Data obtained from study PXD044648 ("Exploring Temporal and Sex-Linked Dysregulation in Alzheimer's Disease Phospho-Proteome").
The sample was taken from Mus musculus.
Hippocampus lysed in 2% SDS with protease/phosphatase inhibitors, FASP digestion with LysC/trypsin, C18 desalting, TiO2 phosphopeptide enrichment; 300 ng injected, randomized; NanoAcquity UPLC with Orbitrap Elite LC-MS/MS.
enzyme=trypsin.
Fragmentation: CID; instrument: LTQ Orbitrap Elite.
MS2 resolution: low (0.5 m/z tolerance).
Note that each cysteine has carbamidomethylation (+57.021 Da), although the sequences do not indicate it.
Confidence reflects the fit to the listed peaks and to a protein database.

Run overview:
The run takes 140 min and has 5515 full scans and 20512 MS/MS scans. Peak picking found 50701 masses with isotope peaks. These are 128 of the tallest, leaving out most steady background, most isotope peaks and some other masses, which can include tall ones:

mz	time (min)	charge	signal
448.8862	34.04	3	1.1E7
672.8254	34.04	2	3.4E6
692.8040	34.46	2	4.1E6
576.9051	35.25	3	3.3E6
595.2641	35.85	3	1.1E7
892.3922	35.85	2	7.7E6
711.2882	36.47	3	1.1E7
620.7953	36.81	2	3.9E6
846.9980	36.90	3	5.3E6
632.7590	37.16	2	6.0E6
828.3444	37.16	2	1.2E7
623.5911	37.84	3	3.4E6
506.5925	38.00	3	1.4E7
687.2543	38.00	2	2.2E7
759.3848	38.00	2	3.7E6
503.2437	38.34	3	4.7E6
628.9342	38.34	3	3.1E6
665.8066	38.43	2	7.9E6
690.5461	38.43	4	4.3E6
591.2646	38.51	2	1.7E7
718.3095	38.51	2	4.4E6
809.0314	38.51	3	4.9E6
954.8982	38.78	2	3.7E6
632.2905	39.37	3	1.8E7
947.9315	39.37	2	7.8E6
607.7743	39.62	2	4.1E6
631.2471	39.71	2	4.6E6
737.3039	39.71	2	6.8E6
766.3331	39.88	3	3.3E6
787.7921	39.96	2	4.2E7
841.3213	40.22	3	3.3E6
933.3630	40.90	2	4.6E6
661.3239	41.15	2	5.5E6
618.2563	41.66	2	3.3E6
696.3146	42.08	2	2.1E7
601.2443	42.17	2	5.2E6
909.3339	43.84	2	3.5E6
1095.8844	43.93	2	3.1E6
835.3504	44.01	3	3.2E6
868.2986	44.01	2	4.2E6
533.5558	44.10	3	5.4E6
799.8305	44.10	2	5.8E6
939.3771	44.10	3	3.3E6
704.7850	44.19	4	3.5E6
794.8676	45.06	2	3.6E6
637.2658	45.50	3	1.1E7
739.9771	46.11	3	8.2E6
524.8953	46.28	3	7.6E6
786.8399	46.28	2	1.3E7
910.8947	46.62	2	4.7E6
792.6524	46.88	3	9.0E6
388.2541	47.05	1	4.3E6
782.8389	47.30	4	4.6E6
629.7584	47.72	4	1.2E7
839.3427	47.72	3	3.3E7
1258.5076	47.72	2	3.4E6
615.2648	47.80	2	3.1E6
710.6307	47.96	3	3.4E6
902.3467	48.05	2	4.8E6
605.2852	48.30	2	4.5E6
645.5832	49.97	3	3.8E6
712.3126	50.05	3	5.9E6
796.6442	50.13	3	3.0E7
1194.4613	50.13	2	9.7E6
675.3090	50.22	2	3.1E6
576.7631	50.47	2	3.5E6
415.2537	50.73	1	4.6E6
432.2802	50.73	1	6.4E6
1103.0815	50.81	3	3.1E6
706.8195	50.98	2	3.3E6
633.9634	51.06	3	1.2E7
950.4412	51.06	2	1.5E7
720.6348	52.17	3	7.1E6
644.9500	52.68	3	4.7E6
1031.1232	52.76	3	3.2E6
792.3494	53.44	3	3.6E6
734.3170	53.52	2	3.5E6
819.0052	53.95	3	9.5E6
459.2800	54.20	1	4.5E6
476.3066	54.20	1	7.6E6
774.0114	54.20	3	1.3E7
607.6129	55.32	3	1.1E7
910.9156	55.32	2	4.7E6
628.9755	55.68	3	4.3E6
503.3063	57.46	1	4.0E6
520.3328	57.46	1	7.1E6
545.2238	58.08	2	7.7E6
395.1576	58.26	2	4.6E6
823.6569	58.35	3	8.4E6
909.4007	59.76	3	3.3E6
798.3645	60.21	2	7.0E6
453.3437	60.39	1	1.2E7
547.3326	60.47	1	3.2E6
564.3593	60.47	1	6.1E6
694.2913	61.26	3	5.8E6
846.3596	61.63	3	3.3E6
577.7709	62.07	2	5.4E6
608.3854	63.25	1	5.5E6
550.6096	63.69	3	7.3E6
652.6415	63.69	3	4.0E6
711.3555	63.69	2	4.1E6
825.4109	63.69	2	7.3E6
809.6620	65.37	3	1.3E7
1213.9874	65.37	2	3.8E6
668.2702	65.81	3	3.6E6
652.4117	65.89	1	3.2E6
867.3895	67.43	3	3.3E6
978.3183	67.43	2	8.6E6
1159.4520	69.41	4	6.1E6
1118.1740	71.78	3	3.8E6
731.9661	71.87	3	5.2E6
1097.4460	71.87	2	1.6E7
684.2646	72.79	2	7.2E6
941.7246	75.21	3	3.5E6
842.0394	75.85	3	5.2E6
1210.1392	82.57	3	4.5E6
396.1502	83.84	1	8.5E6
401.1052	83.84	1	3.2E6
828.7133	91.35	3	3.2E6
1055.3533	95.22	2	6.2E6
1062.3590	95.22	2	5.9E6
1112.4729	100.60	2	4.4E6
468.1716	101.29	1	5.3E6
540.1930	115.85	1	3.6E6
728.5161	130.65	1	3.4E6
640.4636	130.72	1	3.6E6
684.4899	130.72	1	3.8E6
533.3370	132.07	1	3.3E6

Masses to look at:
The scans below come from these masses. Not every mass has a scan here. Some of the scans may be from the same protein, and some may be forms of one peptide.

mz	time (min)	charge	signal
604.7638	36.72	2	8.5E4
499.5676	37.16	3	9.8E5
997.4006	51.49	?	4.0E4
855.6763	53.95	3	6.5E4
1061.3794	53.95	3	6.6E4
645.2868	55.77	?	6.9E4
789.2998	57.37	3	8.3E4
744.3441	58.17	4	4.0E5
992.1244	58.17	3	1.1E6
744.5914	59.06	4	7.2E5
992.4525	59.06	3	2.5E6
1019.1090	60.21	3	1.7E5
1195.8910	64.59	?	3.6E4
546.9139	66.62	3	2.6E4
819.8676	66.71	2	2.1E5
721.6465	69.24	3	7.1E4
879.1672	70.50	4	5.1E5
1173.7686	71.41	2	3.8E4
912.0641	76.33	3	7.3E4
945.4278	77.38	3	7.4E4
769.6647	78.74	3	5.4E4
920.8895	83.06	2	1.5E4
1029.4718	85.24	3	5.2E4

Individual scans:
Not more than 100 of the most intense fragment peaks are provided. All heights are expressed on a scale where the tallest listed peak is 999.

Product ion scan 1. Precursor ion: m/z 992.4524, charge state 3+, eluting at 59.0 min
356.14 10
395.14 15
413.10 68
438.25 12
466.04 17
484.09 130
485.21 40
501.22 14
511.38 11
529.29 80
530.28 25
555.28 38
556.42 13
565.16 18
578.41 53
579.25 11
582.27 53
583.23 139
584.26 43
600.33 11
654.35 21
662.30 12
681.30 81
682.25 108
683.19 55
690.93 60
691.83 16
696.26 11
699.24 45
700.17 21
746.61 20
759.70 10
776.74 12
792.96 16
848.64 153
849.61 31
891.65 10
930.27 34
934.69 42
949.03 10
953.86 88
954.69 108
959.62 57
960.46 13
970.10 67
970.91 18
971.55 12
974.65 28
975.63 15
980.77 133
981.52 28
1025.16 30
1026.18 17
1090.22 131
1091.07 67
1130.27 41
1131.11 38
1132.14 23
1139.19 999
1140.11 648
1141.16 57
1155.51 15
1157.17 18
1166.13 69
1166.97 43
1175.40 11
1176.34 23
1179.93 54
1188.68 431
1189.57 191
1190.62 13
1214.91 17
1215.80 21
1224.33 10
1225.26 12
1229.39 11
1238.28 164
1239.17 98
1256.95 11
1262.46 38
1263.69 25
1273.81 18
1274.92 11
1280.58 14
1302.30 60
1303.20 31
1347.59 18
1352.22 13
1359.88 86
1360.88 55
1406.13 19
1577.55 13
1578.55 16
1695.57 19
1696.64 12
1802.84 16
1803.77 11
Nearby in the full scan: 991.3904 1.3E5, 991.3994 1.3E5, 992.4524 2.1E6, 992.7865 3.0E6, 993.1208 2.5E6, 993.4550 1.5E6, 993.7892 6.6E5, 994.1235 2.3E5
Fragment annotation:
413.10  b4-NH3
484.09  b5-NH3
485.21  b5-NH3 isotope
529.29  y10-H3PO4^2
578.41  y10^2
582.27  b6-H2O
583.23  b6-NH3 or b12^2
681.30  b7-H2O
682.25  b7-NH3
683.19  b7-NH3 isotope
690.93  y13^2
699.24  b7
700.17  b7 isotope
848.64  y16^2
930.27  y8
934.69  y18^2
959.62  b20^2
970.10  y19^2
1090.22  y22-H3PO4^2 or y21^2
1139.19  y22^2
1188.68  y23^2
1238.28  y24^2
1262.46  b13-H2O
1302.30  y26^2
1359.88  y27^2
Proposed sequence: QEN[+0.9840]GAVVPLQAGDGEEGPAPQPHSPPS[+79.9663]TK
Conf.: very likely, 90%
Other contenders: none in contention
Source protein: Proline-rich transmembrane protein 2 (Prrt2, E9PUL5)

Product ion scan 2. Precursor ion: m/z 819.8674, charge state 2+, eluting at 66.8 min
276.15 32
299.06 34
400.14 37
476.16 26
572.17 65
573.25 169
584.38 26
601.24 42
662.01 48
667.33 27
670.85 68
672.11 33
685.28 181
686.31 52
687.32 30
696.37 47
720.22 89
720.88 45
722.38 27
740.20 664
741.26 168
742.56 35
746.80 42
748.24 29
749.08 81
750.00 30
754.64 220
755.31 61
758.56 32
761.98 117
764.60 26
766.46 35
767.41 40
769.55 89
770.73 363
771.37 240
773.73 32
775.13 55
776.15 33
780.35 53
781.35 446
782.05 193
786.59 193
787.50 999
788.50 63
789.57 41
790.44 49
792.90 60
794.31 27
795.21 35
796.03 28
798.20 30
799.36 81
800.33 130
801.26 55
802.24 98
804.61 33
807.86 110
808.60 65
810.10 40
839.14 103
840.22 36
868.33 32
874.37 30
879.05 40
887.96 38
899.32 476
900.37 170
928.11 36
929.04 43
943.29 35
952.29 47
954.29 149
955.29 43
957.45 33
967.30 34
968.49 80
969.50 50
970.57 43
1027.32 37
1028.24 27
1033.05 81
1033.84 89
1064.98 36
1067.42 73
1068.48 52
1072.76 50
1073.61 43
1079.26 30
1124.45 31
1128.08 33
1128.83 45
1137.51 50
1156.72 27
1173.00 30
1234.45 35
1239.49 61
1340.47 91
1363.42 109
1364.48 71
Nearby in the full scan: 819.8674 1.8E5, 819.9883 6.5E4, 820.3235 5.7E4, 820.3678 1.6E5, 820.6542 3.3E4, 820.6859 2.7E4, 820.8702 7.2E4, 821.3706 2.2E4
Fragment annotation:
572.17  b4
685.28  b5
686.31  b5 isotope
770.73  precursor-H3PO4^2
782.05  b6-H2O
800.33  b6
801.26  b6 isotope
839.14  y6
840.22  y6 isotope
929.04  b7
954.29  y7
955.29  y7 isotope
1067.42  y8
1068.48  y8 isotope
1234.45  y9
1363.42  y10
1364.48  y10 isotope
Proposed sequence: KM[+15.9949]ES[+79.9663]IDEYIMRK
Conf.: very likely, 90%
Other contenders: none in contention
Source protein: Nucleolar and spindle-associated protein 1 (Nusap1, Q9ERH4)

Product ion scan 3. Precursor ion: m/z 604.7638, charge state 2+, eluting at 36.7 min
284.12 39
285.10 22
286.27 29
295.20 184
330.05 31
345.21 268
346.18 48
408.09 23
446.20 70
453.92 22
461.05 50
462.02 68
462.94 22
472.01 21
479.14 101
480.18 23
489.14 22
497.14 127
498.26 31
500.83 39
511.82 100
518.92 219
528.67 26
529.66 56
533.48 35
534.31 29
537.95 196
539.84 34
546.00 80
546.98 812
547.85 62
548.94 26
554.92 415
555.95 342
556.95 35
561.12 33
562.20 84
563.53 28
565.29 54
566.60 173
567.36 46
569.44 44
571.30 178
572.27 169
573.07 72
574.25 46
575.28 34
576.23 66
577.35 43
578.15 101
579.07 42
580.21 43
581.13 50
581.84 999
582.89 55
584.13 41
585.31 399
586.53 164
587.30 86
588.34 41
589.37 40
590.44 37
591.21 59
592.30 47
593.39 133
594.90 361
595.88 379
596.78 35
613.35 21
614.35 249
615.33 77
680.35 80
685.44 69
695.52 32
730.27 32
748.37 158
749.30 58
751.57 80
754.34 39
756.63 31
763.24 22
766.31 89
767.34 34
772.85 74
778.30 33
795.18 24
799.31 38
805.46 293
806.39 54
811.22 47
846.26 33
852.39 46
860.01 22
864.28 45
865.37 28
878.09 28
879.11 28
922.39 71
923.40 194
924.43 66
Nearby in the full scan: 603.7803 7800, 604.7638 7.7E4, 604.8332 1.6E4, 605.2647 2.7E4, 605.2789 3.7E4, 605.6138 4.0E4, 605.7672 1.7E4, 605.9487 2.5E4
Fragment annotation:
345.21  y3
446.20  y4
497.14  b6-H3PO4
518.92  y10^2
595.88  precursor-H2O^2
614.35  y6
615.33  y6 isotope
685.44  y7
754.34  y8-H3PO4
763.24  b8
766.31  b9-H3PO4
767.34  b9-H3PO4 isotope
846.26  b9-H2O
852.39  y8
864.28  b9
865.37  b9 isotope
Proposed sequence: DGPSS[+79.9663]APATPTK
Conf.: likely, 70%
Other contenders: DGPS[+79.9663]SAPATPTK, long shot, 25%
These differ only in where the modification sits.
Source protein: Deubiquitinating protein VCPIP1 (Vcpip1, Q8CDG3)

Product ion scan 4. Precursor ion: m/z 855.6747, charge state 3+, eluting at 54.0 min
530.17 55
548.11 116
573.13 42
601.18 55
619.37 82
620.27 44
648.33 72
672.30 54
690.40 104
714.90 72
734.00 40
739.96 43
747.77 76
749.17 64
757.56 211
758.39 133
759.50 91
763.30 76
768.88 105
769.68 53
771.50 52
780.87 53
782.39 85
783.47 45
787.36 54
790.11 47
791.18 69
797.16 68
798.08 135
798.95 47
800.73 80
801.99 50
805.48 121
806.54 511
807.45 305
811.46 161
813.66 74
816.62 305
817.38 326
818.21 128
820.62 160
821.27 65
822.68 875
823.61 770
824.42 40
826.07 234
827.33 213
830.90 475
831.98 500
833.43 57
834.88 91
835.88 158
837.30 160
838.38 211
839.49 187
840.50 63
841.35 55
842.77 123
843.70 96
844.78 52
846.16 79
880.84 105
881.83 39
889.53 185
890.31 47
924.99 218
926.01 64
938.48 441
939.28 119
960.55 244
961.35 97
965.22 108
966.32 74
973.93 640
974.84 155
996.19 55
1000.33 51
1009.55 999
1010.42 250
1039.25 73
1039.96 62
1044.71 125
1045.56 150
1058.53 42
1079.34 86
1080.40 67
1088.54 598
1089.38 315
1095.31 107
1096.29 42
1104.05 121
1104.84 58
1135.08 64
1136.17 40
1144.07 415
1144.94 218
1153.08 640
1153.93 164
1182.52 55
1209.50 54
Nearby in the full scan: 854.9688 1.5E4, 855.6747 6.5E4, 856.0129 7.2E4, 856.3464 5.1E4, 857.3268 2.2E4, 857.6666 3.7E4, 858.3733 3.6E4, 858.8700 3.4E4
Fragment annotation:
548.11  b5
619.37  b6
620.27  b6 isotope
672.30  b7-H2O
690.40  b7 or y12^2
747.77  y13^2
782.39  y14-H3PO4^2
787.36  b8-H2O
805.48  b8
880.84  y15^2
889.53  y16-H3PO4^2
924.99  y17-H3PO4^2
938.48  y16^2
973.93  y17^2
1009.55  y18^2
1088.54  y20^2
1104.05  y21-H3PO4^2
1153.08  y21^2
Proposed sequence: FLESAAADVS[+79.9663]DEDEDEDTDGRAK
Conf.: very likely, 90%
Other contenders: FLESAAADVSDEDEDEDT[+79.9663]DGRAK, long shot, 5%
These differ only in where the modification sits.
Source protein: Striatin (Strn, O55106)

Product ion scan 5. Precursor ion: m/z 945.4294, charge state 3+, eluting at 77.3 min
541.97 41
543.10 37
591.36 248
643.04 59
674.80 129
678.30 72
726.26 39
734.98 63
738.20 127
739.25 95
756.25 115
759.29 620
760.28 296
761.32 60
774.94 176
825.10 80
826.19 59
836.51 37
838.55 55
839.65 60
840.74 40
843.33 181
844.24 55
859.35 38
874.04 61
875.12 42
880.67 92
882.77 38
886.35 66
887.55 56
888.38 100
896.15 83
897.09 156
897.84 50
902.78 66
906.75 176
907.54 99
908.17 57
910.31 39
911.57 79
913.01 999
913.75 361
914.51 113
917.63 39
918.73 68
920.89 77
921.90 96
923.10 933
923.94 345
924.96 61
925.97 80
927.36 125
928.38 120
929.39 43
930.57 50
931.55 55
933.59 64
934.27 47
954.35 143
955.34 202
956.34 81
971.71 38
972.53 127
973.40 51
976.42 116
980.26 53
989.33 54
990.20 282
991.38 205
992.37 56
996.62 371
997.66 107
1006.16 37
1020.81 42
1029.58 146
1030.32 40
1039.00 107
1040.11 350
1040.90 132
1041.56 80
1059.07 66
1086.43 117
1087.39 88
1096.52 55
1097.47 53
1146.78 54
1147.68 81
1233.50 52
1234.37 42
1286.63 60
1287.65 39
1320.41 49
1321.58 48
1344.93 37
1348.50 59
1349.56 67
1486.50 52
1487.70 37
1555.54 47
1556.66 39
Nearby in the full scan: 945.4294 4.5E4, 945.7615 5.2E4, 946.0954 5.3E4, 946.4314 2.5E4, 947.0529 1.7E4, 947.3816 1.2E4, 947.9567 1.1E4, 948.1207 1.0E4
Fragment annotation:
591.36  y10^2
643.04  b6
674.80  y11^2
738.20  b7-H2O
756.25  b7
759.29  y6
760.28  y6 isotope
774.94  y13^2
843.33  b8
844.24  b8 isotope
913.01  precursor-H3PO4^3
923.10  y16^2
955.34  y8
956.34  y8 isotope
990.20  b9
991.38  b9 isotope
996.62  y17^2
1029.58  b19-H2O^2
1040.11  y18^2
1096.52  y19^2
1286.63  b12
1287.65  b12 isotope
1348.50  y11
1486.50  b14
1487.70  b14 isotope
Proposed sequence: DPEEATLSFPAQSLS[+79.9663]PEPVPQEEEK
Conf.: very likely, 95%
Other contenders: none in contention
Source protein: Amyloid beta precursor protein binding family B member 1 (Apbb1, Q9QXJ1)

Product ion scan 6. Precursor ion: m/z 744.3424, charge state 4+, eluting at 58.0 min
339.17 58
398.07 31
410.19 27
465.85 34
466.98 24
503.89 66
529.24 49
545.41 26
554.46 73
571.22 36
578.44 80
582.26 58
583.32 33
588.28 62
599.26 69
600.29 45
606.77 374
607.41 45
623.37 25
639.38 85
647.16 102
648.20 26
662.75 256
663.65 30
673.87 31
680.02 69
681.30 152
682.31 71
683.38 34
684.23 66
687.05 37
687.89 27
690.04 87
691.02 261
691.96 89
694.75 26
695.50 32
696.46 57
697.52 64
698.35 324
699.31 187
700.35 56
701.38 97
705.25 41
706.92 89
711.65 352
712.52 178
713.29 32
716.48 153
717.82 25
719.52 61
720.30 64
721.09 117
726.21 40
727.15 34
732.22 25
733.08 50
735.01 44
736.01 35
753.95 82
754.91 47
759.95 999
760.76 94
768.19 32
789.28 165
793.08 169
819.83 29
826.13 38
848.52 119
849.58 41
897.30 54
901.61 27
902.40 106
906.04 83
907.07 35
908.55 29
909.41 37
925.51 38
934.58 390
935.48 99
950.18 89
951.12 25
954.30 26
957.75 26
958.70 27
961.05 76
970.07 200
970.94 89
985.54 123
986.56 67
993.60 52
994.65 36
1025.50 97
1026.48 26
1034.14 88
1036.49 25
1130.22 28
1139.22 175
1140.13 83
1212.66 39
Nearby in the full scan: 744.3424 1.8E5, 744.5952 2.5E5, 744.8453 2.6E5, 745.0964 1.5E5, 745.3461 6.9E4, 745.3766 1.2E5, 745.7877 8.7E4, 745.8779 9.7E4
Relative to scan 1, this peptide measures about 0.99 Da lighter. Recurring here: that scan's y10^2, y13^2, y16^2, y18^2, y19^2 and y22^2.
Fragment annotation:
578.44  y10^2
599.26  b6
647.16  y19^3
681.30  b7-NH3
682.31  b7-NH3 isotope
691.02  y13^2
698.35  b7
699.31  b7 isotope
759.95  y22^3
793.08  y23^3 or y24-H3PO4^3
848.52  y16^2
906.04  y17^2
908.55  b9
934.58  y18^2
950.18  b20-H2O^2
970.07  y19^2
1034.14  y20^2
1036.49  b10
1139.22  y22^2
Proposed sequence: QENGAVVPLQAGDGEEGPAPQPHS[+79.9663]PPSTK
Conf.: very likely, 90%
Other contenders: none in contention
Source protein: Proline-rich transmembrane protein 2 (Prrt2, E9PUL5)

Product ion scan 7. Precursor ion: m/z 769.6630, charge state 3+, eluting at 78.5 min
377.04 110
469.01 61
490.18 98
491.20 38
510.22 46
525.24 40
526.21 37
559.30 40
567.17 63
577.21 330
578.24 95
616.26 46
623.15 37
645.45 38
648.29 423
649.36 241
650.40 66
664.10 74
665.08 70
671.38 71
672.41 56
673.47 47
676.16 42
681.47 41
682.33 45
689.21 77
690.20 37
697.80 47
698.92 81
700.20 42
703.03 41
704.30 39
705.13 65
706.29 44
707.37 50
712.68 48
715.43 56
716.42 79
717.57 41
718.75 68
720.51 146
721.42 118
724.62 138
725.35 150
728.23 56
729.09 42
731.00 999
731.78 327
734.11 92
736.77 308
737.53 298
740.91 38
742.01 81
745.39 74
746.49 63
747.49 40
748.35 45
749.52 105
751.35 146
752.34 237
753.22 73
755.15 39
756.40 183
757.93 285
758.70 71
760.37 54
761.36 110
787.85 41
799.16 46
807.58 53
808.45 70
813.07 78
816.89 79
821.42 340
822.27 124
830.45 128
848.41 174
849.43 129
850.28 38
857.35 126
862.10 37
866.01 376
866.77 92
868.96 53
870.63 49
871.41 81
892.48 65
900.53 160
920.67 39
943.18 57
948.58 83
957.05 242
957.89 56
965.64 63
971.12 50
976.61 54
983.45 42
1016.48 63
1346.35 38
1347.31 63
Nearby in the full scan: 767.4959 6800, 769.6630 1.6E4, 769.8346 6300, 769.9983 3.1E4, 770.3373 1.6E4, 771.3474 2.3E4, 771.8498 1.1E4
Fragment annotation:
377.04  y3
490.18  y4
491.20  y4 isotope
567.17  b6
577.21  y5
578.24  y5 isotope
648.29  y6
724.62  b15-H3PO4^2
734.11  b7
736.77  precursor-H3PO4^3
761.36  y7
821.42  b16-H2O^2
830.45  b16^2 or y8-H2O
848.41  y8
866.01  b17^2
900.53  b18-H2O^2
957.05  b19-H2O^2
1346.35  b13
Proposed sequence: GS[+79.9663]PTGSS[+79.9663]PNNASELSLASLTEK
Conf.: toss-up, 40%
Other contenders: GS[+79.9663]PTGSSPNNAS[+79.9663]ELSLASLTEK, long shot, 35%; GSPTGS[+79.9663]SPNNAS[+79.9663]ELSLASLTEK, long shot, 5%; GSPTGSS[+79.9663]PNNAS[+79.9663]ELSLASLTEK, long shot, 5%
These differ only in where the modification sits.
Source protein: Cytospin-B (Specc1, Q5SXY1)

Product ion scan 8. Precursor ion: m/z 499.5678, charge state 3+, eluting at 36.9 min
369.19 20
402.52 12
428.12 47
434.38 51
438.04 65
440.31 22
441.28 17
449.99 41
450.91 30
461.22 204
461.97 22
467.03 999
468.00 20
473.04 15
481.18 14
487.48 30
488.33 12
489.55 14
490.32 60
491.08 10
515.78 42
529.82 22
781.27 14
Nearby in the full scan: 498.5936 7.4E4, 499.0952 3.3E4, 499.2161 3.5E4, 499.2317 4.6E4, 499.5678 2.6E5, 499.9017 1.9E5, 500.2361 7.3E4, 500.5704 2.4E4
Fragment annotation:
467.03  y9^2 or b5
515.78  y10^2
Proposed sequence: SQGPPPGESSEPEAK
Conf.: long shot, 30%
Other contenders: none in contention
Source protein: Nonsense-mediated mRNA decay factor SMG5 (Smg5, Q6ZPY2), if the peptide is right

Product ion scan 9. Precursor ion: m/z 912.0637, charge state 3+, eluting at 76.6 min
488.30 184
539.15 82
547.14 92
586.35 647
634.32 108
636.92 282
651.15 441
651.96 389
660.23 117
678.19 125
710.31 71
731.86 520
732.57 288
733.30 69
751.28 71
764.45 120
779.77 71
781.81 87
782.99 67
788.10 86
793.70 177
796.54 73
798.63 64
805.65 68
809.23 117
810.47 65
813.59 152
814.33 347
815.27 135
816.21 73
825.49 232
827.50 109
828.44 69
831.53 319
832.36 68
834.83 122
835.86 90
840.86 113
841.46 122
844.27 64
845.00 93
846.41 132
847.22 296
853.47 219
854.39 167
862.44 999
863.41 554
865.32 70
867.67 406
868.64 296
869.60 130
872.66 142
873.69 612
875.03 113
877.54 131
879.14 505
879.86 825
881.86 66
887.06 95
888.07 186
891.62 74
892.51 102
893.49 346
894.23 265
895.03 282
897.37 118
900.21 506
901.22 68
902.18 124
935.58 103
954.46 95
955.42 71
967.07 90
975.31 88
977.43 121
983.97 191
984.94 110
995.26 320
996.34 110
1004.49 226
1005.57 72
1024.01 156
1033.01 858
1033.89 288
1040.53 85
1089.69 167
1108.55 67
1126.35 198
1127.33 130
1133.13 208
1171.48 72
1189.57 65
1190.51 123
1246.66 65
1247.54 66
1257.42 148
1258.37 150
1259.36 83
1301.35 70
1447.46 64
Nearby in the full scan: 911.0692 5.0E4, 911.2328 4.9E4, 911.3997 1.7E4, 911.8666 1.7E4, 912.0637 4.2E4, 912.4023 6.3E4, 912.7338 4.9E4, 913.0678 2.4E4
Fragment annotation:
547.14  y5
586.35  y11^2
636.92  y12^2
651.15  y18^3
710.31  b7-NH3
731.86  b14^2
733.30  b15-H3PO4^2
781.81  b16-H3PO4^2
862.44  y17-H3PO4^2
867.67  y16^2
879.86  precursor-H3PO4^3
975.31  y9
983.97  y20-H3PO4^2
1004.49  y19^2
1033.01  y20^2
1040.53  y21-H3PO4^2
1089.69  y21^2
1133.13  y22^2
1171.48  y11
1246.66  y24^2
Proposed sequence: ELLNSLGGESS[+79.9663]GGT[+79.9663]TPVGSFHTEAAR
Conf.: long shot, 30%
Other contenders: ELLNSLGGES[+79.9663]S[+79.9663]GGTTPVGSFHTEAAR, long shot, 20%; ELLNSLGGES[+79.9663]SGGT[+79.9663]TPVGSFHTEAAR, long shot, 20%; ELLNSLGGESS[+79.9663]GGTT[+79.9663]PVGSFHTEAAR, long shot, 15%
These differ only in where the modification sits.
Source protein: Rho guanine nucleotide exchange factor 11 (Arhgef11, Q68FM7)

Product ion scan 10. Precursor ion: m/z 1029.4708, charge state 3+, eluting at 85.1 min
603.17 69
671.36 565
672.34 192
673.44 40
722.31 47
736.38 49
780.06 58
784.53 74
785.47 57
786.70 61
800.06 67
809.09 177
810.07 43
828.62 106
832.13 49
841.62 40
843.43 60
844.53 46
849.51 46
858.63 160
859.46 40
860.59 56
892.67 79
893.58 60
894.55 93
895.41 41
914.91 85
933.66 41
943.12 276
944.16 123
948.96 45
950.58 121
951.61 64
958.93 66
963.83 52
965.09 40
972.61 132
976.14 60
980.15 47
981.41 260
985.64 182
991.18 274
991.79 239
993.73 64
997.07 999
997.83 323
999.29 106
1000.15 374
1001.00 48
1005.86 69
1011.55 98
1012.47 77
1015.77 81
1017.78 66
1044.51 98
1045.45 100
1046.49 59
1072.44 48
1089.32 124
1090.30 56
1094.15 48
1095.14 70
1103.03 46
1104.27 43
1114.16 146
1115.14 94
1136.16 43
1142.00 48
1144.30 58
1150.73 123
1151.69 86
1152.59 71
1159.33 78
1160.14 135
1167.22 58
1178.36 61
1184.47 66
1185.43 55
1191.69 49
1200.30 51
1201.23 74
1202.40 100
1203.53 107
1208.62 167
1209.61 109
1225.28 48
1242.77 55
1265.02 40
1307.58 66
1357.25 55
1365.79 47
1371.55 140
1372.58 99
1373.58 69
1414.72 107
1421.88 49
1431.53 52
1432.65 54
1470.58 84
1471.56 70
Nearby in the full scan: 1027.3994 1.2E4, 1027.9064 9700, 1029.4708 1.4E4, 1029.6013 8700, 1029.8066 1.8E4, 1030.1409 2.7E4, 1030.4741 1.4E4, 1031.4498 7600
Fragment annotation:
603.17  b5
671.36  y6
672.34  y6 isotope
784.53  y7
809.09  b14^2
828.62  y14^2
858.63  b15^2
943.12  y16^2
950.58  y17-H3PO4^2
997.07  precursor-H3PO4^3
999.29  y17^2
1044.51  y9
1089.32  b9
1090.30  b9 isotope
1114.16  y19^2
1184.47  b10-H2O
1202.40  b10
1208.62  b20^2
1371.55  y11
1431.53  b12
1432.65  b12 isotope
1470.58  y12 or b25^2
Proposed sequence: ETENEEQTQLTQNAVS[+79.9663]CPYLPSNLLK
Conf.: near certain, 98%
Other contenders: none in contention
Source protein: Potassium voltage-gated channel subfamily A member 4 (Kcna4, Q61423)

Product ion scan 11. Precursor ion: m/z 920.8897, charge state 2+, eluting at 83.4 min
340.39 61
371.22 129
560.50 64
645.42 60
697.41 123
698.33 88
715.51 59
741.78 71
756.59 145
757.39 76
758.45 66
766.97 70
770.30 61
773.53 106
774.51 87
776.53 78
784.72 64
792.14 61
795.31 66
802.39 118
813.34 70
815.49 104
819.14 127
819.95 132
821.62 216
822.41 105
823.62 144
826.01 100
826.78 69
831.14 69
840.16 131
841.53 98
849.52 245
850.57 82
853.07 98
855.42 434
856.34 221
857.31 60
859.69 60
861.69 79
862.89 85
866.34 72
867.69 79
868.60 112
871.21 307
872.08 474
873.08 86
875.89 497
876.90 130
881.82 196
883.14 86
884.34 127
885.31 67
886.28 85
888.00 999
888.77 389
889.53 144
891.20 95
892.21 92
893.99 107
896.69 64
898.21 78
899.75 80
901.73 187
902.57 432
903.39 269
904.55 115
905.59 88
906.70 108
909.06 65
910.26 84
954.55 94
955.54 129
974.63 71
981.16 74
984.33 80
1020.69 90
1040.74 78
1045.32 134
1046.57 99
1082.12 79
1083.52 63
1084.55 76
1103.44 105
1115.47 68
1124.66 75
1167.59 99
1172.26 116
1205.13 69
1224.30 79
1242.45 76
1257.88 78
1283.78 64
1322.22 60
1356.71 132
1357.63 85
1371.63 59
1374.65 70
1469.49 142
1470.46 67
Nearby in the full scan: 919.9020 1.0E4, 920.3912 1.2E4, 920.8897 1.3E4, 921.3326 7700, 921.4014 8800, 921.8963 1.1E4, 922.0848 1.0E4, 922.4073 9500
Fragment annotation:
371.22  y4
697.41  b8-H3PO4
795.31  b8
815.49  y8
871.21  precursor-H3PO4^2
910.26  b9
1045.32  y10
1224.30  b13-H3PO4
1356.71  y13
1357.63  y13 isotope
1371.63  b14-H3PO4
1469.49  b14
1470.46  b14 isotope
Proposed sequence: SSAS[+79.9663]APDVDDPEAFPALA as its M+1 isotope
Conf.: toss-up, 40%
Other contenders: S[+79.9663]SASAPDVDDPEAFPALA as its M+1 isotope, long shot, 25%; SS[+79.9663]ASAPDVDDPEAFPALA as its M+1 isotope, long shot, 20%
These differ only in where the modification sits.
Source protein: SERPINE1 mRNA-binding protein 1 (Serbp1, Q9CY58)

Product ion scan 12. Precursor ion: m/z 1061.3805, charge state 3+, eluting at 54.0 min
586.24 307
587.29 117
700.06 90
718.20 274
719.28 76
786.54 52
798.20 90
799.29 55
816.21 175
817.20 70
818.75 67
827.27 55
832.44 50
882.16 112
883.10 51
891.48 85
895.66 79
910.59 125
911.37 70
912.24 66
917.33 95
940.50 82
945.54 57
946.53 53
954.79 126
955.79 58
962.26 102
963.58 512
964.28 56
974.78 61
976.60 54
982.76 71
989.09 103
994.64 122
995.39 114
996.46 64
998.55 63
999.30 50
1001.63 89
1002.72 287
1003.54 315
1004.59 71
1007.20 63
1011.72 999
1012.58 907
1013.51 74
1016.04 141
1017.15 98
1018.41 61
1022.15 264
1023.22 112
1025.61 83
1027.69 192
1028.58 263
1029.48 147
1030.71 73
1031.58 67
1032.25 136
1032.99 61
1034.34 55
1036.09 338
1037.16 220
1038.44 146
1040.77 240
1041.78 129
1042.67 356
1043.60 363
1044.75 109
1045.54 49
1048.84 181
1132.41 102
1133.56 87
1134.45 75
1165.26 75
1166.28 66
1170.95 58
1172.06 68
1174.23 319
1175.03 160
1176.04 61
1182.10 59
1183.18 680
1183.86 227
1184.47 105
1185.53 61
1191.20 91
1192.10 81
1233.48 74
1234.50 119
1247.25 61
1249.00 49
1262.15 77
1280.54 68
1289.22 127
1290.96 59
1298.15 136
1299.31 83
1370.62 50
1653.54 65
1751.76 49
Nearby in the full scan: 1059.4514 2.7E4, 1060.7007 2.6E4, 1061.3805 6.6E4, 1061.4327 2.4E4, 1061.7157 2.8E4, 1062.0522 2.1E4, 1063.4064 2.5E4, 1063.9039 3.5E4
Fragment annotation:
586.24  y5
587.29  y5 isotope
718.20  b6-H3PO4
719.28  b6-H3PO4 isotope
798.20  b6-H2O or y7-H2O
816.21  b6 or y7
917.33  y8
1016.04  b17-H2O^2
1132.41  y10 or b19^2
1174.23  b20-H2O^2 or y21-H2O^2
1183.18  y21^2 or b20^2
1184.47  b21-H3PO4^2
1249.00  b22-H3PO4^2
1289.22  b22-H2O^2
1298.15  b22^2
Proposed sequence: ENS[+79.9663]M[+15.9949]EEPEEMDSQDAETTNTTEPMDHS as its M+2 isotope
Conf.: toss-up, 40%
Other contenders: ENSM[+15.9949]EEPEEMDS[+79.9663]QDAETTNTTEPMDHS as its M+2 isotope, long shot, 30%; EN[+0.9840]S[+79.9663]M[+15.9949]EEPEEMDSQDAETTNTTEPMDHS as its M+1 isotope, long shot, 5%
Source protein: Deubiquitinating protein VCPIP1 (Vcpip1, Q8CDG3), if the peptide is right

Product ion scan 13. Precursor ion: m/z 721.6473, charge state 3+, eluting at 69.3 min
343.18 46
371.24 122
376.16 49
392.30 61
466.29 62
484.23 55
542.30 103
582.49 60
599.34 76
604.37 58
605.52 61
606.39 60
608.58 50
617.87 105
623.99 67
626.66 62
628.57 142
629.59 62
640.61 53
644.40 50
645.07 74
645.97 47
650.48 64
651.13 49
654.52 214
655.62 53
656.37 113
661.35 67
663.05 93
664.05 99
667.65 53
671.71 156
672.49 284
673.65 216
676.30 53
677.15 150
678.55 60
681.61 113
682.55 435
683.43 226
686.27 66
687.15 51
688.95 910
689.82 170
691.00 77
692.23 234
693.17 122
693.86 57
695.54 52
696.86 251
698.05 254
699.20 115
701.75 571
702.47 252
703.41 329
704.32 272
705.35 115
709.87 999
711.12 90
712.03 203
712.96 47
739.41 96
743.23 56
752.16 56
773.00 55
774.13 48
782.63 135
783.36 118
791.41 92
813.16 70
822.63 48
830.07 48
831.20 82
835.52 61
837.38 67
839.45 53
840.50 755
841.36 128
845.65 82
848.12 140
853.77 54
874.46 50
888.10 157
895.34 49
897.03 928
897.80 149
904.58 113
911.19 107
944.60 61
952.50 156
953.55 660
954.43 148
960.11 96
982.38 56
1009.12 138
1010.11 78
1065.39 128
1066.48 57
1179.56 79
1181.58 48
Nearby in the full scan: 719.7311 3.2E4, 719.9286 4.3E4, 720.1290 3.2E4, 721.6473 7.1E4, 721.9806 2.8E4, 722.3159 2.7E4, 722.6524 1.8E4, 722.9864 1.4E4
Fragment annotation:
371.24  b4
466.29  b5-H2O
484.23  b5
542.30  y9^2
599.34  b6
617.87  b13-H2O^2
661.35  b14-H3PO4^2
686.27  b7
688.95  precursor-H3PO4^3
739.41  y13^2
791.41  y15-H3PO4^2
813.16  y7-H3PO4
837.38  b16^2
840.50  y15^2
848.12  y16-H3PO4^2
897.03  y16^2
904.58  y17-H3PO4^2
911.19  y7
952.50  b18^2
953.55  y17^2
960.11  b19-H3PO4^2
982.38  y8
1009.12  b19^2
1065.39  y9-H2O
1066.48  y9-H2O isotope
1181.58  b12
Proposed sequence: GSIILDSGHLSTAS[+79.9663]SS[+79.9663]DDLK
Conf.: long shot, 30%
Other contenders: GSIILDSGHLSTAS[+79.9663]S[+79.9663]SDDLK, long shot, 30%; GSIILDSGHLSTASS[+79.9663]S[+79.9663]DDLK, long shot, 15%; GSIILDSGHLST[+79.9663]AS[+79.9663]SSDDLK, long shot, 5%
These differ only in where the modification sits.
Source protein: Isoform 6 of Unconventional myosin-XVIIIa (Myo18a, Q9JMH9-6) (or a close relative), if the peptide is right

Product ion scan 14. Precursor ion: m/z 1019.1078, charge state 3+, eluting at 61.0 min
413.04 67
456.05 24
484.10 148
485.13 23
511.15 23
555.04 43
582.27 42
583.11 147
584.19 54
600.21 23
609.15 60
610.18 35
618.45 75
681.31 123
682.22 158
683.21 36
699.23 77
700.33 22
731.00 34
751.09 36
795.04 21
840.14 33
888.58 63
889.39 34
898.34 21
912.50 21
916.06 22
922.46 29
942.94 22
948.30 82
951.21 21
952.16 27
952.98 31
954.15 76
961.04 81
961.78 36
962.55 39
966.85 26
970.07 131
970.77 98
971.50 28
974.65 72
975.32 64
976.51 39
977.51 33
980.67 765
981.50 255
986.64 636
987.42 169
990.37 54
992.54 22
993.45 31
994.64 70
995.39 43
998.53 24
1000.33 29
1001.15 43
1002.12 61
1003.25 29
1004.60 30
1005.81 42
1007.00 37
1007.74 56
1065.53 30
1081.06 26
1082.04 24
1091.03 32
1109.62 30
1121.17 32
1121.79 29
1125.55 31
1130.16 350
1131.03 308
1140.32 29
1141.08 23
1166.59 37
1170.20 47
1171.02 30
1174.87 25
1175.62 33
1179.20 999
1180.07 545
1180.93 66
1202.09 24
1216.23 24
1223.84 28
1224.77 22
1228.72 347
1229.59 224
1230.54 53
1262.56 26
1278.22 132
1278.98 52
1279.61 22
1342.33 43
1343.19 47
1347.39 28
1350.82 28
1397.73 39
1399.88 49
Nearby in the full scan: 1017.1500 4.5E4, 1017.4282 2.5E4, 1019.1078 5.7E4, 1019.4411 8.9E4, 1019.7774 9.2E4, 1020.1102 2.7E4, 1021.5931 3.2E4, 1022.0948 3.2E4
Relative to scan 1, the neutral mass is about 79.97 Da heavier. Shifted by that mass, divided by the ion's charge: that scan's y22^2 to 1179.20, y23^2 to 1228.72, y24^2 to 1278.22.
Fragment annotation:
484.10  b5-NH3
485.13  b5-NH3 isotope
583.11  b6-NH3 or b12^2
600.21  b6
681.31  b7-H2O
682.22  b7-NH3 or y13-H3PO4^2
912.50  y8-H3PO4
961.04  y19-H3PO4^2
986.64  precursor-H3PO4^3
1130.16  y22-H3PO4^2 or y21^2
1179.20  y22^2
1228.72  y23^2
1278.22  y24^2
Proposed sequence: QEN[+0.9840]GAVVPLQAGDGEEGPAPQPHS[+79.9663]PPST[+79.9663]K
Conf.: likely, 65%
Other contenders: QENGAVVPLQAGDGEEGPAPQ[+0.9840]PHS[+79.9663]PPST[+79.9663]K, long shot, 20%
Source protein: Proline-rich transmembrane protein 2 (Prrt2, E9PUL5)

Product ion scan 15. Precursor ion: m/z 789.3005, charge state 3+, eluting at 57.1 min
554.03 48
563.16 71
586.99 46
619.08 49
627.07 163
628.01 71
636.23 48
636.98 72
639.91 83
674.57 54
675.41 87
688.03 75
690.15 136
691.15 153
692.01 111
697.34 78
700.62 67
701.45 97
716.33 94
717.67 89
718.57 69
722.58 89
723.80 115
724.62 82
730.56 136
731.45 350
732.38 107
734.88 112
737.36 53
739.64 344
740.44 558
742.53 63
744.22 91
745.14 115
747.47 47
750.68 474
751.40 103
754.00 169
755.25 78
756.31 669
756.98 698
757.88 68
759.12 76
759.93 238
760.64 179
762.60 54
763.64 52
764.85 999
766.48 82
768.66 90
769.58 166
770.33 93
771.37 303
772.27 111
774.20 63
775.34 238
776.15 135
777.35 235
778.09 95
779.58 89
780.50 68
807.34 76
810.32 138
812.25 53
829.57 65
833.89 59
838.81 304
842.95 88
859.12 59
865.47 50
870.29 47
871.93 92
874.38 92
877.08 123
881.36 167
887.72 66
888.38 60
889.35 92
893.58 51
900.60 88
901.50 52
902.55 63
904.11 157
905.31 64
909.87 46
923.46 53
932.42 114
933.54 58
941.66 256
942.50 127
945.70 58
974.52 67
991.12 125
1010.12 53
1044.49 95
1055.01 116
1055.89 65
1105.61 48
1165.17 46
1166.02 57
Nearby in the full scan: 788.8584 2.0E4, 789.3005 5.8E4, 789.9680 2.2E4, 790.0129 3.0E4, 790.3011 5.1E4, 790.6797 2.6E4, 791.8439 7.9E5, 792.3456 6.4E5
Fragment annotation:
731.45  b14-H2O^2 or y12^2
740.44  b14^2
756.98  precursor-H3PO4^3
838.81  y14^2
874.38  y15^2
Proposed sequence: FLESAAADVSDEDEDEDT[+79.9663]DGR
Conf.: toss-up, 55%
Other contenders: FLESAAADVS[+79.9663]DEDEDEDTDGR, long shot, 35%
These differ only in where the modification sits.
Source protein: Striatin (Strn, O55106)

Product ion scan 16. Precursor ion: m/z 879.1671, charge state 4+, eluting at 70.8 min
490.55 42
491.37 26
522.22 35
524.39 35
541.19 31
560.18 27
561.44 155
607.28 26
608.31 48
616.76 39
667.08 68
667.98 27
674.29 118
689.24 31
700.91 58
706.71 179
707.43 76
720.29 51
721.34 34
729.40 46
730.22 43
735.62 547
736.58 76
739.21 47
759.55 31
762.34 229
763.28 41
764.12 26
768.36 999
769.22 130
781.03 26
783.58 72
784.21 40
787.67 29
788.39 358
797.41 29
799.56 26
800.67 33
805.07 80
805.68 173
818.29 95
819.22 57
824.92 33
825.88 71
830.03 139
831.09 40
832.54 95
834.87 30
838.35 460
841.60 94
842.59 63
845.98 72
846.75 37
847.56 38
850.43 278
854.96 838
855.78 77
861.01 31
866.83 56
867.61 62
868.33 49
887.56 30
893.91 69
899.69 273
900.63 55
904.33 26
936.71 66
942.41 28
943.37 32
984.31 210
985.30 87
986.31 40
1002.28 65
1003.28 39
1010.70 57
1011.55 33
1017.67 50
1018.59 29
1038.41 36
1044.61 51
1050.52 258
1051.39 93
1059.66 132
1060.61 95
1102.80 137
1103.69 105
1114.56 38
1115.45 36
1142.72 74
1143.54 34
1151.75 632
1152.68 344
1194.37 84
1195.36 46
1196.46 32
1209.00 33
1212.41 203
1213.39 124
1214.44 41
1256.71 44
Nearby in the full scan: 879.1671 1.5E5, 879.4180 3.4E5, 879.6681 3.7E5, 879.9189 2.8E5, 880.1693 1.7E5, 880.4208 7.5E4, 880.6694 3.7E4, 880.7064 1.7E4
Fragment annotation: none made
Proposed sequence: no confident match

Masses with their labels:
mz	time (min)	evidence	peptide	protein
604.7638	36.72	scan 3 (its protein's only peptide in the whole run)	DGPSS[+79.9663]APATPTK (site uncertain)	Vcpip1 (rests on one peptide)
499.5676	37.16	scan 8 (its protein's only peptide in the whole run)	SQGPPPGESSEPEAK (only a guess)	Smg5, if the peptide is right (rests on one peptide)
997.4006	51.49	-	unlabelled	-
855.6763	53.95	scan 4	FLESAAADVS[+79.9663]DEDEDEDTDGRAK (site uncertain)	Strn
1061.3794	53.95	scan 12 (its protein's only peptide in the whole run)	ENS[+79.9663]M[+15.9949]EEPEEMDSQDAETTNTTEPMDHS as its M+2 isotope (only a guess)	Vcpip1, if the peptide is right (rests on one peptide)
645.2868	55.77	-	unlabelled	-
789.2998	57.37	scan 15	FLESAAADVSDEDEDEDT[+79.9663]DGR (site uncertain)	Strn
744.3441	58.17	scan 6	QENGAVVPLQAGDGEEGPAPQPHS[+79.9663]PPSTK	Prrt2
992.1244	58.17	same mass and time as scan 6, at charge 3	QENGAVVPLQAGDGEEGPAPQPHS[+79.9663]PPSTK	Prrt2
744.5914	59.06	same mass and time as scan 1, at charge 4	QEN[+0.9840]GAVVPLQAGDGEEGPAPQPHSPPS[+79.9663]TK	Prrt2
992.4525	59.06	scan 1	QEN[+0.9840]GAVVPLQAGDGEEGPAPQPHSPPS[+79.9663]TK	Prrt2
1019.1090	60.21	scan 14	QEN[+0.9840]GAVVPLQAGDGEEGPAPQPHS[+79.9663]PPST[+79.9663]K (uncertain)	Prrt2
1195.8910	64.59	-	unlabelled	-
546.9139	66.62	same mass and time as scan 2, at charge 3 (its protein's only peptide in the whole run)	KM[+15.9949]ES[+79.9663]IDEYIMRK	Nusap1 (rests on one peptide)
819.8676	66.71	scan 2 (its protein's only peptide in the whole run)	KM[+15.9949]ES[+79.9663]IDEYIMRK	Nusap1 (rests on one peptide)
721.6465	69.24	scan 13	GSIILDSGHLSTAS[+79.9663]SS[+79.9663]DDLK (only a guess)	Myo18a (or a close relative), if the peptide is right
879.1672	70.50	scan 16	unlabelled	-
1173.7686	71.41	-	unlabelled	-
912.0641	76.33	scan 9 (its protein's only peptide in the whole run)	ELLNSLGGESS[+79.9663]GGT[+79.9663]TPVGSFHTEAAR (site uncertain)	Arhgef11 (rests on one peptide)
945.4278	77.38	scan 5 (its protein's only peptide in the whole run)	DPEEATLSFPAQSLS[+79.9663]PEPVPQEEEK	Apbb1 (rests on one peptide)
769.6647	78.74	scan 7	GS[+79.9663]PTGSS[+79.9663]PNNASELSLASLTEK (site uncertain)	Specc1
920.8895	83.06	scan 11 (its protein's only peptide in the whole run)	SSAS[+79.9663]APDVDDPEAFPALA as its M+1 isotope (site uncertain)	Serbp1 (rests on one peptide)
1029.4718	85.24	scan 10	ETENEEQTQLTQNAVS[+79.9663]CPYLPSNLLK	Kcna4

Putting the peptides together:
- Scans 4 and 15: 2 peptides of Striatin (Strn, O55106). These scans cover residues 236-258 of its 780 residues.